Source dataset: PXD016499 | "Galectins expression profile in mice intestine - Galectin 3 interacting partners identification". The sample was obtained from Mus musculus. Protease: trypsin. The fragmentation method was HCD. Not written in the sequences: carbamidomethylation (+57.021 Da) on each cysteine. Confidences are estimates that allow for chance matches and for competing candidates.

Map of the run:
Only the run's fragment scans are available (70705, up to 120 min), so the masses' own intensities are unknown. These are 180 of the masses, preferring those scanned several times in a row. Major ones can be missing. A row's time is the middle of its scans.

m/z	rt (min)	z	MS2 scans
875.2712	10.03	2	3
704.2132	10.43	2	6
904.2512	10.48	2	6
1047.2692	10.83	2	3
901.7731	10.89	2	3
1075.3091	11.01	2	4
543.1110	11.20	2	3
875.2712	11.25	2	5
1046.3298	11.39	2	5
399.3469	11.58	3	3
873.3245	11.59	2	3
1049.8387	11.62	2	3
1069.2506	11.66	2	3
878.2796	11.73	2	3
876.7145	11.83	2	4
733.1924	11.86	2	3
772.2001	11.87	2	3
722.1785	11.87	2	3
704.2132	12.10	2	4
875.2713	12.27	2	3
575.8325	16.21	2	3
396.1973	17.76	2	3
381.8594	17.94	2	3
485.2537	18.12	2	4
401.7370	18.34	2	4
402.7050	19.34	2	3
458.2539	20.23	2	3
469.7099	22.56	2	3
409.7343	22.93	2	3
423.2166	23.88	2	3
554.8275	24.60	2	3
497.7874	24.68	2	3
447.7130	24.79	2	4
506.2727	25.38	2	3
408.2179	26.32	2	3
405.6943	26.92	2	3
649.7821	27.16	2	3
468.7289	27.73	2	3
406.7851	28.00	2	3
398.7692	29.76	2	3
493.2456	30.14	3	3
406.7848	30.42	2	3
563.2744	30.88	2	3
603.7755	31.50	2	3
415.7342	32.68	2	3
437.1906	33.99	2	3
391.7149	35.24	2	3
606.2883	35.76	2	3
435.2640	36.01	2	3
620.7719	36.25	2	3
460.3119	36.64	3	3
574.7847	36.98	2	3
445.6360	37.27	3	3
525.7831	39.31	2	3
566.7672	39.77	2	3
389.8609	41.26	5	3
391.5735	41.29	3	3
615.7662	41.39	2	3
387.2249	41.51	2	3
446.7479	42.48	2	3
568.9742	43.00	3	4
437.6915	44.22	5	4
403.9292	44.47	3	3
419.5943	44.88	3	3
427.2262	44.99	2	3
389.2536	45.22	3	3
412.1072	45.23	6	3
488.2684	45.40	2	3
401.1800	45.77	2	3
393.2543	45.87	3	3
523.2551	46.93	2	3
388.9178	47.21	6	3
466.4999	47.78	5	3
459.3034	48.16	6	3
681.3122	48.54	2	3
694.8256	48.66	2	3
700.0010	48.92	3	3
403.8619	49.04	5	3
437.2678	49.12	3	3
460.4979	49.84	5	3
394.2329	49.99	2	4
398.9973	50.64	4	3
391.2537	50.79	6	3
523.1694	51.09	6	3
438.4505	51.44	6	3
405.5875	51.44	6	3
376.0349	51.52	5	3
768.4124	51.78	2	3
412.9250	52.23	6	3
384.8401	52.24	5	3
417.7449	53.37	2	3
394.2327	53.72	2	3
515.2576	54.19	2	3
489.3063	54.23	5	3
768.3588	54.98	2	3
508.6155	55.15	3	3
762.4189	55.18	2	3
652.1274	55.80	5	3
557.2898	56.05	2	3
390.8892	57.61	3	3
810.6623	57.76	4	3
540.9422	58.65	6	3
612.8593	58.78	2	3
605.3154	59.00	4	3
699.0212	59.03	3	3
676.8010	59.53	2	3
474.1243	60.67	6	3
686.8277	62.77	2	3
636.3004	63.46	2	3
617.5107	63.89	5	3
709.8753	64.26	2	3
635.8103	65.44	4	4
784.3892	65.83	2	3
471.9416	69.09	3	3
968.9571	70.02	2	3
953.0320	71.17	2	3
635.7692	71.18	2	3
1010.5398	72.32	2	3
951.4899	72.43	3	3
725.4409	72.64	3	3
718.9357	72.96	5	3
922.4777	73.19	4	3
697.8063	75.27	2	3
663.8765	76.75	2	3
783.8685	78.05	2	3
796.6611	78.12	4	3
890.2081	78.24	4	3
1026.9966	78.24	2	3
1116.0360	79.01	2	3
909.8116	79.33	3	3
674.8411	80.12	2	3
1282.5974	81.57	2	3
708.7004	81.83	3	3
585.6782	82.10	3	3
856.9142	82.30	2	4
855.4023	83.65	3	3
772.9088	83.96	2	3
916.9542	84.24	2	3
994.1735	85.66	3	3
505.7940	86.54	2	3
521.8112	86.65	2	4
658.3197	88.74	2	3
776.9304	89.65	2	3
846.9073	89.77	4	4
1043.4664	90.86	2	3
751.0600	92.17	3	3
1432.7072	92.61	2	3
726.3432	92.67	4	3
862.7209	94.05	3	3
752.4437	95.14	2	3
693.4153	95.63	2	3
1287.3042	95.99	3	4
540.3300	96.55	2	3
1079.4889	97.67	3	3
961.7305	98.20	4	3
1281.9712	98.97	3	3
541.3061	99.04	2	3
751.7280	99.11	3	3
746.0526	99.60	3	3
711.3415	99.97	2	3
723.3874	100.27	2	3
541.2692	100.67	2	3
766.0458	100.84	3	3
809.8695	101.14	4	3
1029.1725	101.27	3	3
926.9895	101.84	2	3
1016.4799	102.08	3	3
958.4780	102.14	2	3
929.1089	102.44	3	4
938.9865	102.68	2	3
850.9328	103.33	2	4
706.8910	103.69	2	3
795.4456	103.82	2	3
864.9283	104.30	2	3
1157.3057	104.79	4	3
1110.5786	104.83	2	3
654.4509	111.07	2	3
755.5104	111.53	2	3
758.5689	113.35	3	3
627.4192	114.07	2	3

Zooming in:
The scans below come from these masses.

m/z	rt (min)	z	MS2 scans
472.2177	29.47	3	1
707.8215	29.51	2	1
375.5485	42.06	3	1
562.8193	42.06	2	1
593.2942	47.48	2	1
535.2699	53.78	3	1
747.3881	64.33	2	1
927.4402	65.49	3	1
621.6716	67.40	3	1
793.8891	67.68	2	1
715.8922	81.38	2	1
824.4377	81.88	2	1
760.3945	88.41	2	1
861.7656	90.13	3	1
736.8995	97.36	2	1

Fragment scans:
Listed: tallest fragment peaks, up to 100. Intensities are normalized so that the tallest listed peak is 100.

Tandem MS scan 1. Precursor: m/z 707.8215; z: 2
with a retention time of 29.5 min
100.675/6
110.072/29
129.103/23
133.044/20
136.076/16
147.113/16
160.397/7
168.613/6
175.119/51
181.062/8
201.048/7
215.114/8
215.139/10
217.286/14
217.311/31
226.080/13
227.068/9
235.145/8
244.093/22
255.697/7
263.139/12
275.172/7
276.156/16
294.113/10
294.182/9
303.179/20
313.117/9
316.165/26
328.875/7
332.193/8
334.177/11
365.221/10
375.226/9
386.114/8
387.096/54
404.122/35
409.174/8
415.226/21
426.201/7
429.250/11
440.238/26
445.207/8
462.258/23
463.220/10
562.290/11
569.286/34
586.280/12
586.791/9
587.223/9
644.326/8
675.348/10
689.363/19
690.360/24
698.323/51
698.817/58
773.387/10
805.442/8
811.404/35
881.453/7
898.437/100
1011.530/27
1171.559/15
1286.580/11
Annotated peaks: y1 +R = 175.119; y2 +Q = 303.179; y3 +H = 440.238; y4 +E = 569.286; y5 +E = 698.323; y6 +L = 811.404; y7 +S = 898.437; y8 +I = 1011.530; y9 +C = 1171.559; y9^2 = 586.280; y10 +D = 1286.580; b2 +QD = 244.093; b3 +C = 404.122; b2-H2O = 226.080; b2-NH3 = 227.068; b3-H2O = 386.114; b3-NH3 = 387.096; b5-NH3 = 587.223; p-H2O^2 = 698.817; H immonium = 110.072; C(cam) immonium = 133.044
Assignment: QDCISLEEHQR (confident, 99%)

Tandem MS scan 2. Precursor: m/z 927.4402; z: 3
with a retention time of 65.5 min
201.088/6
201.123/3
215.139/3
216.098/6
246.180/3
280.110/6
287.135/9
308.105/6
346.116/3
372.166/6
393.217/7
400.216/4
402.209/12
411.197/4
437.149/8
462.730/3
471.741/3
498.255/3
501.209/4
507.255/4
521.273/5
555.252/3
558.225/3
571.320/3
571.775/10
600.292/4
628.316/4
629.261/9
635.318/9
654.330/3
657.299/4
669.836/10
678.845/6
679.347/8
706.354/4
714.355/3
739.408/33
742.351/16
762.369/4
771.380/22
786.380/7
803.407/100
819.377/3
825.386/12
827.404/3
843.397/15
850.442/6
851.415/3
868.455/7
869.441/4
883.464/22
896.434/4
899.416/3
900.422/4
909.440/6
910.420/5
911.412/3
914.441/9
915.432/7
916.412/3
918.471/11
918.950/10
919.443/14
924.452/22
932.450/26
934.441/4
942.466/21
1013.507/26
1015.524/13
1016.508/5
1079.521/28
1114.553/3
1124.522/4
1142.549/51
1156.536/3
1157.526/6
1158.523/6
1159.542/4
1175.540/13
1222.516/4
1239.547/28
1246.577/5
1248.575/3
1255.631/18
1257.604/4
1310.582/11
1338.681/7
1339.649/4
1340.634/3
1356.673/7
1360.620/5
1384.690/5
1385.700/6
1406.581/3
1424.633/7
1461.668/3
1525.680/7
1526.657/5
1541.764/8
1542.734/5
Annotated peaks: y2 +VK = 246.180; y3 +M(+15.99) = 393.217; y4 +Q = 521.273; y5 +N = 635.318; y6 +A = 706.354; y7 +P = 803.407; y7^2 = 402.209; y8 +E = 932.450; y9 +F = 1079.521; y10 +C = 1239.547; y11 +A = 1310.582; y12 +N = 1424.633; y13 +T = 1525.680; b3 +AYH = 372.166; b4 +E = 501.209; b5 +Q = 629.261; b6 +L = 742.351; b7 +T = 843.397; b8 +V = 942.466; b8^2 = 471.741; b9 +A = 1013.507; b9^2 = 507.255; b10 +E = 1142.549; b10^2 = 571.775; b11 +I = 1255.631; b11^2 = 628.316; b12 +T = 1356.673; b12^2 = 678.845; b14 +NA = 1541.764; b14^2 = 771.380; y5-CH4SO = 571.320; y7-CH4SO = 739.408; y7-NH3 = 786.380; y8-CH4SO = 868.455; y8-H2O = 914.441; y8-NH3 = 915.432; y9-CH4SO = 1015.524; y10-NH3 = 1222.516; y12-CH4SO = 1360.620; y13-CH4SO = 1461.668; y16-NH3^2 = 911.412; b7-H2O = 825.386; b8-H2O = 924.452; b8-H2O^2 = 462.730; b9-H2O^2 = 498.255; b10-H2O = 1124.522; b12-H2O = 1338.681; b12-NH3 = 1339.649; b12-H2O^2 = 669.836; b14-H2O^2 = 762.369; b16-NH3^2 = 916.412; a6 = 714.355; a10 = 1114.553; int(AE) = 201.088; int(TV) = 201.123; int(LT) = 215.139; int(TN) = 216.098; int(CF-CO) = 280.110; int(TNA) = 287.135; int(CF) = 308.105; int(NAC) = 346.116; int(ITNA) = 400.216; int(PANQ) = 411.197; int(CFE) = 437.149; int(PANQM(+15.99)V) = 657.299; b12^2 13C = 679.347
Assignment: AYHEQLTVAEITNACFEPANQM(+15.99)VK (confident, 99%)

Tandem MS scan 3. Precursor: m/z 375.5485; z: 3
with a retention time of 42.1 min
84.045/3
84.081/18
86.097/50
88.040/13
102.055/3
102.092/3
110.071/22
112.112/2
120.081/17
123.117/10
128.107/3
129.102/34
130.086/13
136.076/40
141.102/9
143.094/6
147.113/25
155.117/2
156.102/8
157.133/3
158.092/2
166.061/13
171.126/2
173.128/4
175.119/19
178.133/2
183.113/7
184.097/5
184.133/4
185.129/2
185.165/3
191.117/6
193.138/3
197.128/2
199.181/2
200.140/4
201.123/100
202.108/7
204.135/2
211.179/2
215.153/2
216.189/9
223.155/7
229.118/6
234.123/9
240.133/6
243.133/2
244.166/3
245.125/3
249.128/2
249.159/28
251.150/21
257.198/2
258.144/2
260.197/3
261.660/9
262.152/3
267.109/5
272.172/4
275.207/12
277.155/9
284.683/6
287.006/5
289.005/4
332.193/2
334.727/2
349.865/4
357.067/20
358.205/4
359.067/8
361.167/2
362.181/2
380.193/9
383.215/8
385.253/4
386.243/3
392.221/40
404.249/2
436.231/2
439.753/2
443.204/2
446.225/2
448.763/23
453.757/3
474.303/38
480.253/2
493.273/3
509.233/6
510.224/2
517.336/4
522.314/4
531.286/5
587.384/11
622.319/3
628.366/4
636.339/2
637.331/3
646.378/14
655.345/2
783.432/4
Annotated peaks: y1 +K = 147.113; y2 +K = 275.207; y3 +E = 404.249; y4 +L = 517.336; y5 +E = 646.378; y6 +H = 783.432; y6^2 = 392.221; y7^2 +I = 448.763; b2 +DI = 229.118; b4^2 +IH = 240.133; y1-H2O = 129.102; y1-NH3 = 130.086; y2-H2O = 257.198; y3-H2O = 386.243; y5-H2O = 628.366; y6-H2O^2 = 383.215; y7-H2O^2 = 439.753; a1 = 88.040; a2 = 201.123; int(IHE-H2O) = 362.181; int(IHE) = 380.193; int(IIHE) = 493.273; int(HELE) = 509.233; E-H2O immonium = 84.045; K-NH3 immonium = 84.081; L/I immonium = 86.097; E immonium = 102.055; H immonium = 110.071
Assignment: DIIHELEKK (confident, 99%)

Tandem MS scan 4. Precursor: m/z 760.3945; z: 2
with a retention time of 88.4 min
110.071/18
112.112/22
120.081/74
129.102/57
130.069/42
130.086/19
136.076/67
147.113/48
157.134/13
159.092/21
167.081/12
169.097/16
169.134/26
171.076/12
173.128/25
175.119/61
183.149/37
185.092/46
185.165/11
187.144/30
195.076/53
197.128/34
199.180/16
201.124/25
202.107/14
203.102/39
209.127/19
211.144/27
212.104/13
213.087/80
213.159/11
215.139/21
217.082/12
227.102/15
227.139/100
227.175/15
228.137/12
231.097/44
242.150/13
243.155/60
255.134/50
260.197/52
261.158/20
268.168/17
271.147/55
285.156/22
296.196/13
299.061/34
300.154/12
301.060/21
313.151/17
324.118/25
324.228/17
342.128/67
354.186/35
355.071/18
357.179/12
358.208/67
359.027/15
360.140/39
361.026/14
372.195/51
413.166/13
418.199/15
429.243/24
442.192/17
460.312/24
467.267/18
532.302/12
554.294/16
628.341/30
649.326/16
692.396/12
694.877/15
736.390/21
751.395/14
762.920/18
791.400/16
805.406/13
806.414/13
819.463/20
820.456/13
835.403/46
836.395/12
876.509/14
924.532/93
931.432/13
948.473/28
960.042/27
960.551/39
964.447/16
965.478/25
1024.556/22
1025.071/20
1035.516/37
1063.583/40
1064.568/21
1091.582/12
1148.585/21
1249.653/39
Annotated peaks: y1 +K = 147.113; y2 +N = 261.158; y3 +P = 358.208; y4 +A = 429.243; y6 +GY = 649.326; y8 +GE = 835.403; y8^2 = 418.199; y9 +I = 948.473; y10 +S = 1035.516; y11 +I = 1148.585; y12 +T = 1249.653; b2 +(+26.02)-IM = 271.147; b3 +T = 372.195; y1-H2O = 129.102; y1-NH3 = 130.086; b3-H2O = 354.186; b4-H2O = 467.267; b5-H2O = 554.294; a1 = 112.112; a2 = 243.155; p-H2O^2 = 751.395; int(IGE) = 300.154; int(IGEG) = 357.179; Y immonium = 136.076
Assignment: (+26.02)-IMTISIGEGYAPNK (fairly confident, 85%)

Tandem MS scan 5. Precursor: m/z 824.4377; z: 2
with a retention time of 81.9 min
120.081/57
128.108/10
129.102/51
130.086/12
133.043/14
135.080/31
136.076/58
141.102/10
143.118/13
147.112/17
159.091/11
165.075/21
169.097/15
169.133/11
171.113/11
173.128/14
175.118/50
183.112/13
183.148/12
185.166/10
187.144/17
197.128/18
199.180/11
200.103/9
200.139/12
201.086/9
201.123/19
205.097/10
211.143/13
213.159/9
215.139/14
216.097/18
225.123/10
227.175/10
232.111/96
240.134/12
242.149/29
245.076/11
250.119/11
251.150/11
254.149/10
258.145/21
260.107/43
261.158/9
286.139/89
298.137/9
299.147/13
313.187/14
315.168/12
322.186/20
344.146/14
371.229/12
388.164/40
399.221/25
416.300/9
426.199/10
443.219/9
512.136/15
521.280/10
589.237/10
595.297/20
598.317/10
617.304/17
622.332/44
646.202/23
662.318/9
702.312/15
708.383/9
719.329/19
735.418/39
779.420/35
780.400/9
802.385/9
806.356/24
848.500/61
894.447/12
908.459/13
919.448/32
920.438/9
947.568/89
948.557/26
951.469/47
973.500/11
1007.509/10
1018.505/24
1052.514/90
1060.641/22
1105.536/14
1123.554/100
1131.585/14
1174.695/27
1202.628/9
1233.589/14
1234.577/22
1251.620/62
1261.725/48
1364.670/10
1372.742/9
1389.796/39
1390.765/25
Annotated peaks: y1 +R = 175.118; y5 = 662.318; y6 +G = 719.329; y7 +S = 806.356; y8 +L = 919.448; y9 +V = 1018.505; y10 +L = 1131.585; y11 +A = 1202.628; b2 +GF = 205.097; y6-NH3 = 702.312; F immonium = 120.081
Assignment: GFLQALVLSGETQER (fairly confident, 90%)
Looks chimeric with: ADVIQATGDAICIFR (2+), giving b3 = 286.139; y2 = 322.186; b4 = 399.221; y4 = 595.297; b6 = 598.317; y5 = 708.383; y6 = 779.420; y7 = 894.447; y8 = 951.469; y9 = 1052.514; y10 = 1123.554

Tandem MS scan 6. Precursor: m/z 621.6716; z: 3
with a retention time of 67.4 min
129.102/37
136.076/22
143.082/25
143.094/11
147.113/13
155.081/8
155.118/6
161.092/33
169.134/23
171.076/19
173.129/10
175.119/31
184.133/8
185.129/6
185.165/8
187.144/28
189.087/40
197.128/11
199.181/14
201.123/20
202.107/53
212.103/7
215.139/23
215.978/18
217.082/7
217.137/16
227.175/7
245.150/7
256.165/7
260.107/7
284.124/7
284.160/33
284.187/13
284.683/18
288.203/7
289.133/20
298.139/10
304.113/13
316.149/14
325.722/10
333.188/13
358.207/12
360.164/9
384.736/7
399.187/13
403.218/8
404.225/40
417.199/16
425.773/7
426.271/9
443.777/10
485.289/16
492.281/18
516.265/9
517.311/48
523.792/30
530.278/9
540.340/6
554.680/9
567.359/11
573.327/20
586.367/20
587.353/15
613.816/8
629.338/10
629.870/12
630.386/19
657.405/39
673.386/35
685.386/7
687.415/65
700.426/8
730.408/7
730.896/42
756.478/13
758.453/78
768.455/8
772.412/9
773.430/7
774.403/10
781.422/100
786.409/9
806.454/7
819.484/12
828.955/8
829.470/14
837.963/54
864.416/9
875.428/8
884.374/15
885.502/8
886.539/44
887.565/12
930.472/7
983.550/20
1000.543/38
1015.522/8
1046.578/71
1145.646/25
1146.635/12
Annotated peaks: y1 +R = 175.119; y3 +SA = 333.188; y4 +A = 404.225; y5 +I = 517.311; y7 +GI = 687.415; y8 +A = 758.453; y9 +K = 886.539; y9^2 = 443.777; y10 +C = 1046.578; y10^2 = 523.792; y11 +V = 1145.646; y11^2 = 573.327; y12^2 +L = 629.870; y13^2 +S = 673.386; y14^2 +D = 730.896; y15^2 +T = 781.422; y16^2 +L = 837.963; b2 +ST = 189.087; b4 +LT = 403.218; y15-H2O^2 = 772.412; y16-H2O^2 = 828.955; b2-H2O = 171.076; b3-H2O = 284.160; a2 = 161.092; int(SL-CO) = 173.129; int(IA) = 185.129; int(TL-CO) = 187.144; int(TL-H2O) = 197.128; int(II-CO) = 199.181; int(SL) = 201.123; int(TL) = 215.139; int(TD) = 217.082; int(II) = 227.175; int(VC) = 260.107; int(CK) = 289.133; int(DSL-H2O) = 298.139; int(TDS) = 304.113; int(DSL) = 316.149; int(LTDS) = 417.199
Assignment: STLTDSLVCKAGIIASAR (confident, 99%)

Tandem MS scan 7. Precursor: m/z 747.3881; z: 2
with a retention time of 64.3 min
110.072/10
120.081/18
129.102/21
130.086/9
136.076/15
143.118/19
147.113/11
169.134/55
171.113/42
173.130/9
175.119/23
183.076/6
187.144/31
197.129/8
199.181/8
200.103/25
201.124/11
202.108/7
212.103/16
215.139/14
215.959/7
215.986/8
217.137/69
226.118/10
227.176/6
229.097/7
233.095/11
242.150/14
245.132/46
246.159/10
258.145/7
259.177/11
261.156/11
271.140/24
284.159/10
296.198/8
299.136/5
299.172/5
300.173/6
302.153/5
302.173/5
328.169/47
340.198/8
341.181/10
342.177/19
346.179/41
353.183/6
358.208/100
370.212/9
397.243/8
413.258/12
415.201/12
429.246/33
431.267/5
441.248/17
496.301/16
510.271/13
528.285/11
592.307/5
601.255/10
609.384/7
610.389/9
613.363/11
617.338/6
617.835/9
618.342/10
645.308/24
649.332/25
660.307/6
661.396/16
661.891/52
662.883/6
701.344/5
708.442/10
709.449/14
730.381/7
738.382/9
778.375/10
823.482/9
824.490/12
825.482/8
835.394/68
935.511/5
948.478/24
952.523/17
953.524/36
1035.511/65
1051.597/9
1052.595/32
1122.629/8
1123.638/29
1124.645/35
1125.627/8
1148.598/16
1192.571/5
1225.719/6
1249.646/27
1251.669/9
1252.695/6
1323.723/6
Compared with scan 4, the neutral mass is about 26.01 Da lighter. Recurring here: scan 4's y3, y4, y6, y8, y9, y10, y11 and y12. Shifted by that mass: scan 4's b2 to 245.132, b3 to 346.179.
Annotated peaks: y1 +K = 147.113; y2 +N = 261.156; y3 +P = 358.208; y4 +A = 429.246; y5 +Y = 592.307; y6 +G = 649.332; y7 +E = 778.375; y8 +G = 835.394; y9 +I = 948.478; y10 +S = 1035.511; y11 +I = 1148.598; y12 +T = 1249.646; b2 +IM = 245.132; b3 +T = 346.179; y1-H2O = 129.102; y1-NH3 = 130.086; y3-H2O = 340.198; y3-NH3 = 341.181; b3-H2O = 328.169; b5-H2O = 528.285; a2 = 217.137; p-H2O^2 = 738.382; int(SIG) = 258.145; int(TIS-H2O) = 284.159; int(TIS) = 302.173; Y immonium = 136.076
Assignment: IMTISIGEGYAPNK (confident, 99%)
Looks chimeric with: VAAQAVEDVLHIAR (2+), giving b2 = 171.113; y1 = 175.119; b3 = 242.150; b5 = 441.248; y4 = 496.301; y5 = 609.384; y7 = 823.482; y8 = 952.523; y9 = 1051.597; y10 = 1122.629

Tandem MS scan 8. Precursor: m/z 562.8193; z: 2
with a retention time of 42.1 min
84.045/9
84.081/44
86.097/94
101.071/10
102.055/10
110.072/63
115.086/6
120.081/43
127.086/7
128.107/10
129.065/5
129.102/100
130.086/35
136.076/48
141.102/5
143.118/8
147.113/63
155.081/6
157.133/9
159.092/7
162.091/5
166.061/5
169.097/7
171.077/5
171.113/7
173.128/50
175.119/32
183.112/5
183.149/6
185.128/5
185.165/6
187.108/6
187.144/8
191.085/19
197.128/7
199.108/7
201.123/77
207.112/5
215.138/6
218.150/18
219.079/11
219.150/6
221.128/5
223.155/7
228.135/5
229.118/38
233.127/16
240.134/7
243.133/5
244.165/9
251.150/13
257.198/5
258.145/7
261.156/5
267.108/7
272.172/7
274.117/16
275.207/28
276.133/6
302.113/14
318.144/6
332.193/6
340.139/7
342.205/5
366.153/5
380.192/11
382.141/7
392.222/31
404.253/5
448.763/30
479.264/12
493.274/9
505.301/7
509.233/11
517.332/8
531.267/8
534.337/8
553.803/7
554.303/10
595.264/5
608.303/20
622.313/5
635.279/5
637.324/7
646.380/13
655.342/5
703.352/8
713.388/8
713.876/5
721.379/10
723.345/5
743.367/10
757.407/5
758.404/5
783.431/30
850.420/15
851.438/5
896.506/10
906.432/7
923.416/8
Same neutral mass as scan 3, at another charge and at about the same time. Shared peaks include that scan's y1, y2, y3, y4, y5, y6, y6^2 and y7^2.
Annotated peaks: y1 +K = 147.113; y2 +K = 275.207; y3 +E = 404.253; y4 +L = 517.332; y5 +E = 646.380; y6 +H = 783.431; y6^2 = 392.222; y7 +I = 896.506; y7^2 = 448.763; y8^2 +I = 505.301; b2 +DI = 229.118; b3 +I = 342.205; b4 +H = 479.264; b4^2 = 240.134; b5 +E = 608.303; b6 +L = 721.379; b7 +E = 850.420; y1-H2O = 129.102; y1-NH3 = 130.086; y2-H2O = 257.198; a2 = 201.123; p-H2O^2 = 553.803; p-NH3^2 = 554.303; int(EL-CO) = 215.138; int(IH-CO) = 223.155; int(EL) = 243.133; int(IH) = 251.150; int(EK) = 258.145; int(HE) = 267.108; int(IHE) = 380.192; int(IIHE) = 493.274; int(HELE) = 509.233; E-H2O immonium = 84.045; K-NH3 immonium = 84.081; L/I immonium = 86.097; E immonium = 102.055; H immonium = 110.072
Assignment: DIIHELEKK (confident, 99%)

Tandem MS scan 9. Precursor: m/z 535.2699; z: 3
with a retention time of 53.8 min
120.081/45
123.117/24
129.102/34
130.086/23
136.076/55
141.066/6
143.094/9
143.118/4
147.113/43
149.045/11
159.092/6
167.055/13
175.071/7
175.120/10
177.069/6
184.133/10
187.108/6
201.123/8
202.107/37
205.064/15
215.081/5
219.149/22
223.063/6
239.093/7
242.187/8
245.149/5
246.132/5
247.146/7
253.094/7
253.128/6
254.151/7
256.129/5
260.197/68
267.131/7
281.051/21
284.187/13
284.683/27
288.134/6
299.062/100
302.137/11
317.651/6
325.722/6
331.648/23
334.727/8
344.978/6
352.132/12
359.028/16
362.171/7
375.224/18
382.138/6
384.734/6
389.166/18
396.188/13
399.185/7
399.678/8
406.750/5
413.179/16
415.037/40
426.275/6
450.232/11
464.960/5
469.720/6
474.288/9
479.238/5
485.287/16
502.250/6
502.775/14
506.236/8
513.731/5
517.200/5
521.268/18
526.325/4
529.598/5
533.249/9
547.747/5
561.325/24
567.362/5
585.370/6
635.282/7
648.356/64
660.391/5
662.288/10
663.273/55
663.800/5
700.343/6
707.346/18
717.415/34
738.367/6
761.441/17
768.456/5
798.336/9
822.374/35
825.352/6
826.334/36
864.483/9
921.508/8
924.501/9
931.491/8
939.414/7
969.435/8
Annotated peaks: y1 +K = 147.113; y2 +L = 260.197; y3 +D = 375.224; y4 +V = 474.288; y5 +S = 561.325; y6 +S = 648.356; y7 +L = 761.441; y8 +Y = 924.501; y13^2 = 738.367; y1-H2O = 129.102; y1-NH3 = 130.086; y2-H2O = 242.187; b4-H2O = 396.188; b5-H2O = 533.249; b6-H2O = 662.288; b6-NH3 = 663.273; b6-H2O^2 = 331.648; b7-H2O = 825.352; b7-NH3 = 826.334; b7-H2O^2 = 413.179; b8-NH3 = 939.414; b8-H2O^2 = 469.720; b9-NH3^2 = 513.731; b12-H2O^2 = 663.800; p-NH3^3 = 529.598; int(SVD) = 302.137; int(DHE) = 382.138; int(SSVD) = 389.166; Y immonium = 136.076
Assignment: QGIDHEYLSSVDLK (confident, 99%)
Looks chimeric with: VFDWASTSR (2+), giving y1 = 175.120; b2 = 247.146; b3 = 362.171; y4 = 450.232; y5 = 521.268; y6 = 707.346; y7 = 822.374

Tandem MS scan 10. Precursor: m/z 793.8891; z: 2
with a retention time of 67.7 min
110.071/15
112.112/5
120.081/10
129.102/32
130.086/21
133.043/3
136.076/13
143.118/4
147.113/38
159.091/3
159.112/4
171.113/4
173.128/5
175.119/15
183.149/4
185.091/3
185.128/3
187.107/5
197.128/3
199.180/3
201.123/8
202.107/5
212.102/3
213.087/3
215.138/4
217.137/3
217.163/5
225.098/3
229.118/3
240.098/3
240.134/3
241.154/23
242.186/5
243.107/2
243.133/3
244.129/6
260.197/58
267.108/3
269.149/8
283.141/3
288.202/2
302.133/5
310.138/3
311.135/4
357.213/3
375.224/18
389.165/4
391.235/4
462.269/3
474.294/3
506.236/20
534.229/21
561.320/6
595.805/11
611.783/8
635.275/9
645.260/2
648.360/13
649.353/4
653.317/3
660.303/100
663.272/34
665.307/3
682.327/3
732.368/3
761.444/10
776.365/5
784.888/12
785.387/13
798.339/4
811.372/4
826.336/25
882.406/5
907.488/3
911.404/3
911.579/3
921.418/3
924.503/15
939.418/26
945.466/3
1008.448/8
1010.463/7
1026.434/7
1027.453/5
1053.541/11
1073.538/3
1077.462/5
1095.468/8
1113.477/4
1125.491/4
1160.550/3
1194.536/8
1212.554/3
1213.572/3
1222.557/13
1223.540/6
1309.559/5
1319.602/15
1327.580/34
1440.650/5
Against scan 9, the neutral mass is about 17.02 Da lighter. Shared peaks include that scan's y1, y2, y3, y4, y5, y6, y7 and y8.
Annotated peaks: y1 +K = 147.113; y2 +L = 260.197; y3 +D = 375.224; y4 +V = 474.294; y5 +S = 561.320; y6 +S = 648.360; y7 +L = 761.444; y8 +Y = 924.503; y9 +E = 1053.541; y10^2 +H = 595.805; y11^2 +D = 653.317; b5 = 534.229; b6 +E = 663.272; b7 +Y = 826.336; b8 +L = 939.418; b10 +SS = 1113.477; b11 +V = 1212.554; b12 +D = 1327.580; b13 +L = 1440.650; y1-H2O = 129.102; y1-NH3 = 130.086; y2-H2O = 242.186; y3-H2O = 357.213; b6-H2O = 645.260; b8-H2O = 921.418; b9-H2O = 1008.448; b10-H2O = 1095.468; b11-H2O = 1194.536; b12-H2O = 1309.559; a5 = 506.236; a6 = 635.275; a7 = 798.339; p-H2O^2 = 784.888; int(GI-CO) = 143.118; int(SV-CO) = 159.112; int(GI) = 171.113; int(LS-CO) = 173.128; int(SV) = 187.107; int(LS) = 201.123; int(ID) = 229.118; int(HE) = 267.108; int(SVD) = 302.133; int(SSVD) = 389.165; H immonium = 110.071; Y immonium = 136.076; p-H2O^2 13C = 785.387
Assignment: (-17.03)-QGIDHEYLSSVDLK (confident, 99%)

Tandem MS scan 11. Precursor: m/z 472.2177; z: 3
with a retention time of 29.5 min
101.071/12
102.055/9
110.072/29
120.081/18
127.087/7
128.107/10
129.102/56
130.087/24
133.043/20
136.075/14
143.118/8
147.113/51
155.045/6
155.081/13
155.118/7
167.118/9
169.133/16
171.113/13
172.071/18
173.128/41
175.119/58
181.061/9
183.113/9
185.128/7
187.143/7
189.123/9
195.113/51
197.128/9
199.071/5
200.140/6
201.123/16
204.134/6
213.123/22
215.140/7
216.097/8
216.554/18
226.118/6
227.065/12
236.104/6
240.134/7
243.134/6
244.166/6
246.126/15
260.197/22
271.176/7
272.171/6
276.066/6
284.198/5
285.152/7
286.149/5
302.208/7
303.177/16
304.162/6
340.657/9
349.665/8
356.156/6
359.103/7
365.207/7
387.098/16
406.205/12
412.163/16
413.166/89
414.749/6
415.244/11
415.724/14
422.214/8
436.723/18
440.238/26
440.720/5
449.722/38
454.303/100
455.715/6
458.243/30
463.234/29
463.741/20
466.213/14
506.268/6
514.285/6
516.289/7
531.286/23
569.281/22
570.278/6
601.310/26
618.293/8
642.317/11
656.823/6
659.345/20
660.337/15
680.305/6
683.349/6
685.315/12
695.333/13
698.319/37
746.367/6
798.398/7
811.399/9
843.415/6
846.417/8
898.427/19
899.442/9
Same neutral mass as scan 1, in a different charge state and at about the same time. Shared peaks include scan 1's y1, y2, y3, y4, y5, y6 and y7.
Annotated peaks: y1 +R = 175.119; y2 +Q = 303.177; y3 +H = 440.238; y4 +E = 569.281; y5 +E = 698.319; y5^2 = 349.665; y6 +L = 811.399; y6^2 = 406.205; y7 +S = 898.427; y7^2 = 449.722; y8^2 +I = 506.268; y2-NH3 = 286.149; y5-H2O = 680.305; y5-H2O^2 = 340.657; y7-H2O^2 = 440.720; b2-NH3 = 227.065; b3-NH3 = 387.098; a1 = 101.071; a2 = 216.097; p-H2O^3 = 466.213; E immonium = 102.055; H immonium = 110.072; C(cam) immonium = 133.043
Assignment: QDCISLEEHQR (confident, 99%)

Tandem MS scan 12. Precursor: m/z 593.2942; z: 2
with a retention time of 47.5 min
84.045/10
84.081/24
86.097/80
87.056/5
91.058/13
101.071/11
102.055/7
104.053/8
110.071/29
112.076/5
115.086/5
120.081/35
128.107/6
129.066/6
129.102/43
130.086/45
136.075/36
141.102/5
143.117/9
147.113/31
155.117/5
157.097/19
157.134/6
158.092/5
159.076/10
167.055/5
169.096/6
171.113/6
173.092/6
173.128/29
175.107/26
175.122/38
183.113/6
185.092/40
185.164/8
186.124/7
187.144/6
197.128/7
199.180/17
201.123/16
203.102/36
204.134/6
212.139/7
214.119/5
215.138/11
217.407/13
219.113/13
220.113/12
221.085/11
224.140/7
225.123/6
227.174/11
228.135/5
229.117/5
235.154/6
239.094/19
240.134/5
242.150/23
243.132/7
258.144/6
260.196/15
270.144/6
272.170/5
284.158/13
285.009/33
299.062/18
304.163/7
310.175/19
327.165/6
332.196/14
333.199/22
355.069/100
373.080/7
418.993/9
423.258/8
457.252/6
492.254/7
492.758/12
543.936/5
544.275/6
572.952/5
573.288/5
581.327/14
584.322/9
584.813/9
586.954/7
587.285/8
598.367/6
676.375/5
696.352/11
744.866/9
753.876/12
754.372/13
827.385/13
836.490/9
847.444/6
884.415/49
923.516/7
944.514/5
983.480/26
Annotated peaks: y1 +K = 147.113; y2 +Y = 310.175; y3 +L = 423.258; y5 +GT = 581.327; y6 +D = 696.352; y7 +M = 827.385; y8 +G = 884.415; y9 +V = 983.480; b2 +TT = 203.102; y1-H2O = 129.102; y1-NH3 = 130.086; b2-H2O = 185.092; b3-H2O = 284.158; a2 = 175.107; int(TVG-H2O) = 240.134; int(TVG) = 258.144; K-NH3 immonium = 84.081; L/I immonium = 86.097; M immonium = 104.053; Y immonium = 136.075
Assignment: TTVGMDGTLYK (confident, 99%)

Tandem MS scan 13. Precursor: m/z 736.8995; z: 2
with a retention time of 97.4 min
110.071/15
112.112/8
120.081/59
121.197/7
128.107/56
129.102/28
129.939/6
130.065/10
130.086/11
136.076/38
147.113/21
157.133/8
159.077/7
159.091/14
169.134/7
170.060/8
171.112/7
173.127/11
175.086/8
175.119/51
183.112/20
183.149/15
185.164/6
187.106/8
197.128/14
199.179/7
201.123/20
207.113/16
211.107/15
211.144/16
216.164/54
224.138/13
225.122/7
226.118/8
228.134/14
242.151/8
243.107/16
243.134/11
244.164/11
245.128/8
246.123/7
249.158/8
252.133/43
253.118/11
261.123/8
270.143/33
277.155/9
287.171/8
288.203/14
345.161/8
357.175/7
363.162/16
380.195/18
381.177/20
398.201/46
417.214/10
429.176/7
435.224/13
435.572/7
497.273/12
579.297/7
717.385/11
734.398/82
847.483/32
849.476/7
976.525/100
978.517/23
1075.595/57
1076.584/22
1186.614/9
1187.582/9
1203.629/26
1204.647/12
Annotated peaks: y1 +R = 175.119; y2 +L = 288.203; y5 +PYW = 734.398; y6 +L = 847.483; y7 +E = 976.525; y8 +V = 1075.595; b2 +(+42.01)-LN = 270.143; b3 +Q = 398.201; b4 +V = 497.273; y9-NH3 = 1186.614; b2-H2O = 252.133; b2-NH3 = 253.118; b3-H2O = 380.195; b3-NH3 = 381.177; a1 = 128.107; a2 = 242.151; int(LP-CO) = 183.149; int(LP) = 211.144; int(EL-H2O) = 225.122; int(QV) = 228.134; int(NQ) = 243.107; int(EL) = 243.134; int(PY) = 261.123; int(QVE) = 357.175; Y immonium = 136.076; W immonium = 159.091
Assignment: (+42.01)-LNQVELPYWLR (leaning, 70%)

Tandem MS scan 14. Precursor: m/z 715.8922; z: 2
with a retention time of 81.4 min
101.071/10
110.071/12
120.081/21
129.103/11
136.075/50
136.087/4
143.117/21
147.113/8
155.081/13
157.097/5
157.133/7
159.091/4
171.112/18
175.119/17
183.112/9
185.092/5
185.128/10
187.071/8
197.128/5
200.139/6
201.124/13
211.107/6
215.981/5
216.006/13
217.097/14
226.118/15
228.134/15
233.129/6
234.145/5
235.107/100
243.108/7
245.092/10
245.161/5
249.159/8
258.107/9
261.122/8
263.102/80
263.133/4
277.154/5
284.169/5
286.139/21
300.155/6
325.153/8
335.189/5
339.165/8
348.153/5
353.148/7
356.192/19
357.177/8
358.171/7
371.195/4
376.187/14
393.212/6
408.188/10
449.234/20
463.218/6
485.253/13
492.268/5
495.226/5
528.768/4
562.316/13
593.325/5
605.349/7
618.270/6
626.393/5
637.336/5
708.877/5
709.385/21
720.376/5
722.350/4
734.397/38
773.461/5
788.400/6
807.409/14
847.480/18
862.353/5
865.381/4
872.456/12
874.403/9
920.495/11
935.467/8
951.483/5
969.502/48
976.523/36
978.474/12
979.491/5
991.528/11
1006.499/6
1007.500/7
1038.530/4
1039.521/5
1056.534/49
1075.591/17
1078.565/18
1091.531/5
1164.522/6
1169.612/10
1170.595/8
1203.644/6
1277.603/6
Annotated peaks: y1 +R = 175.119; y5 = 734.397; y6 +L = 847.480; y7 +E = 976.523; y8 +V = 1075.591; y9 +Q = 1203.644; b2 +LN = 228.134; b3 +Q = 356.192; y9-H2O^2 = 593.325; b2-NH3 = 211.107; b3-NH3 = 339.165; a2 = 200.139; int(QVE) = 357.177; Q immonium = 101.071; Y immonium = 136.075; W immonium = 159.091
Assignment: LNQVELPYWLR (confident, 99%)
Looks chimeric with: M(+15.99)IHGYPM(+15.99)IYAFALNWER (3+), giving b5 = 618.270; y6 = 788.400; b7 = 862.353; y7 = 935.467

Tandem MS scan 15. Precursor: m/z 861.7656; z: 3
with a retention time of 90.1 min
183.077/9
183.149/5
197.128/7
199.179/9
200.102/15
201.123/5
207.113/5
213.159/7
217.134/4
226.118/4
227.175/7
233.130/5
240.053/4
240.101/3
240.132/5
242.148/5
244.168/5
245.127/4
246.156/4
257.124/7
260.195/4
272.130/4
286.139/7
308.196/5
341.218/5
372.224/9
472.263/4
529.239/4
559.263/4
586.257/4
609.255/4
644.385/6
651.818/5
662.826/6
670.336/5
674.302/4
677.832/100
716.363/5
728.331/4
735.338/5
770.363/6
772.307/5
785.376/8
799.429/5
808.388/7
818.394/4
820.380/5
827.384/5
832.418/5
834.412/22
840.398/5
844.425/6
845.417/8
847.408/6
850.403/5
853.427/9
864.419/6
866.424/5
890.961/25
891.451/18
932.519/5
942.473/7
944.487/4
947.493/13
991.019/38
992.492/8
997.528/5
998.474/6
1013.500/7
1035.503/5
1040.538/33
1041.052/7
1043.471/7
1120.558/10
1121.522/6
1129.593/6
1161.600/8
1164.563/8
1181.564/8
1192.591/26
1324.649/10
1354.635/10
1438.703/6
Annotated peaks: y11 = 1354.635; y11^2 = 677.832; y12^2 +D = 735.338; y14^2 +VV = 834.412; y15^2 +I = 890.961; y16^2 +L = 947.493; y17^2 +S = 991.019; y18^2 +V = 1040.538; y19^2 +C = 1120.558; y21^2 +GS = 1192.591; b2 +AQ = 200.102; b3 +G = 257.124; b2-NH3 = 183.077; b3-NH3 = 240.101; b10-H2O = 997.528; b14-NH3 = 1438.703; int(LI-CO) = 199.179; int(SL) = 201.123; int(IV) = 213.159; int(LI) = 227.175
Assignment: AQGSCVSLIVVDPEADRFFSMVR (fairly confident, 90%)

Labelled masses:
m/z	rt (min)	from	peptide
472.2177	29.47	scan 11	QDCISLEEHQR
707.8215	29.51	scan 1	QDCISLEEHQR
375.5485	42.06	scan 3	DIIHELEKK
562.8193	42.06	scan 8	DIIHELEKK
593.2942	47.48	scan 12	TTVGMDGTLYK
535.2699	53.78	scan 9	QGIDHEYLSSVDLK
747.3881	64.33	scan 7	IMTISIGEGYAPNK
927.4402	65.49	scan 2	AYHEQLTVAEITNACFEPANQM(+15.99)VK
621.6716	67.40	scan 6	STLTDSLVCKAGIIASAR
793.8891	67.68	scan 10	(-17.03)-QGIDHEYLSSVDLK
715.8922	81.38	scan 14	LNQVELPYWLR
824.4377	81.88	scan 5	GFLQALVLSGETQER
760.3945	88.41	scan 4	(+26.02)-IMTISIGEGYAPNK
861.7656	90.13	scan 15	AQGSCVSLIVVDPEADRFFSMVR
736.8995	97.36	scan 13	(+42.01)-LNQVELPYWLR (uncertain)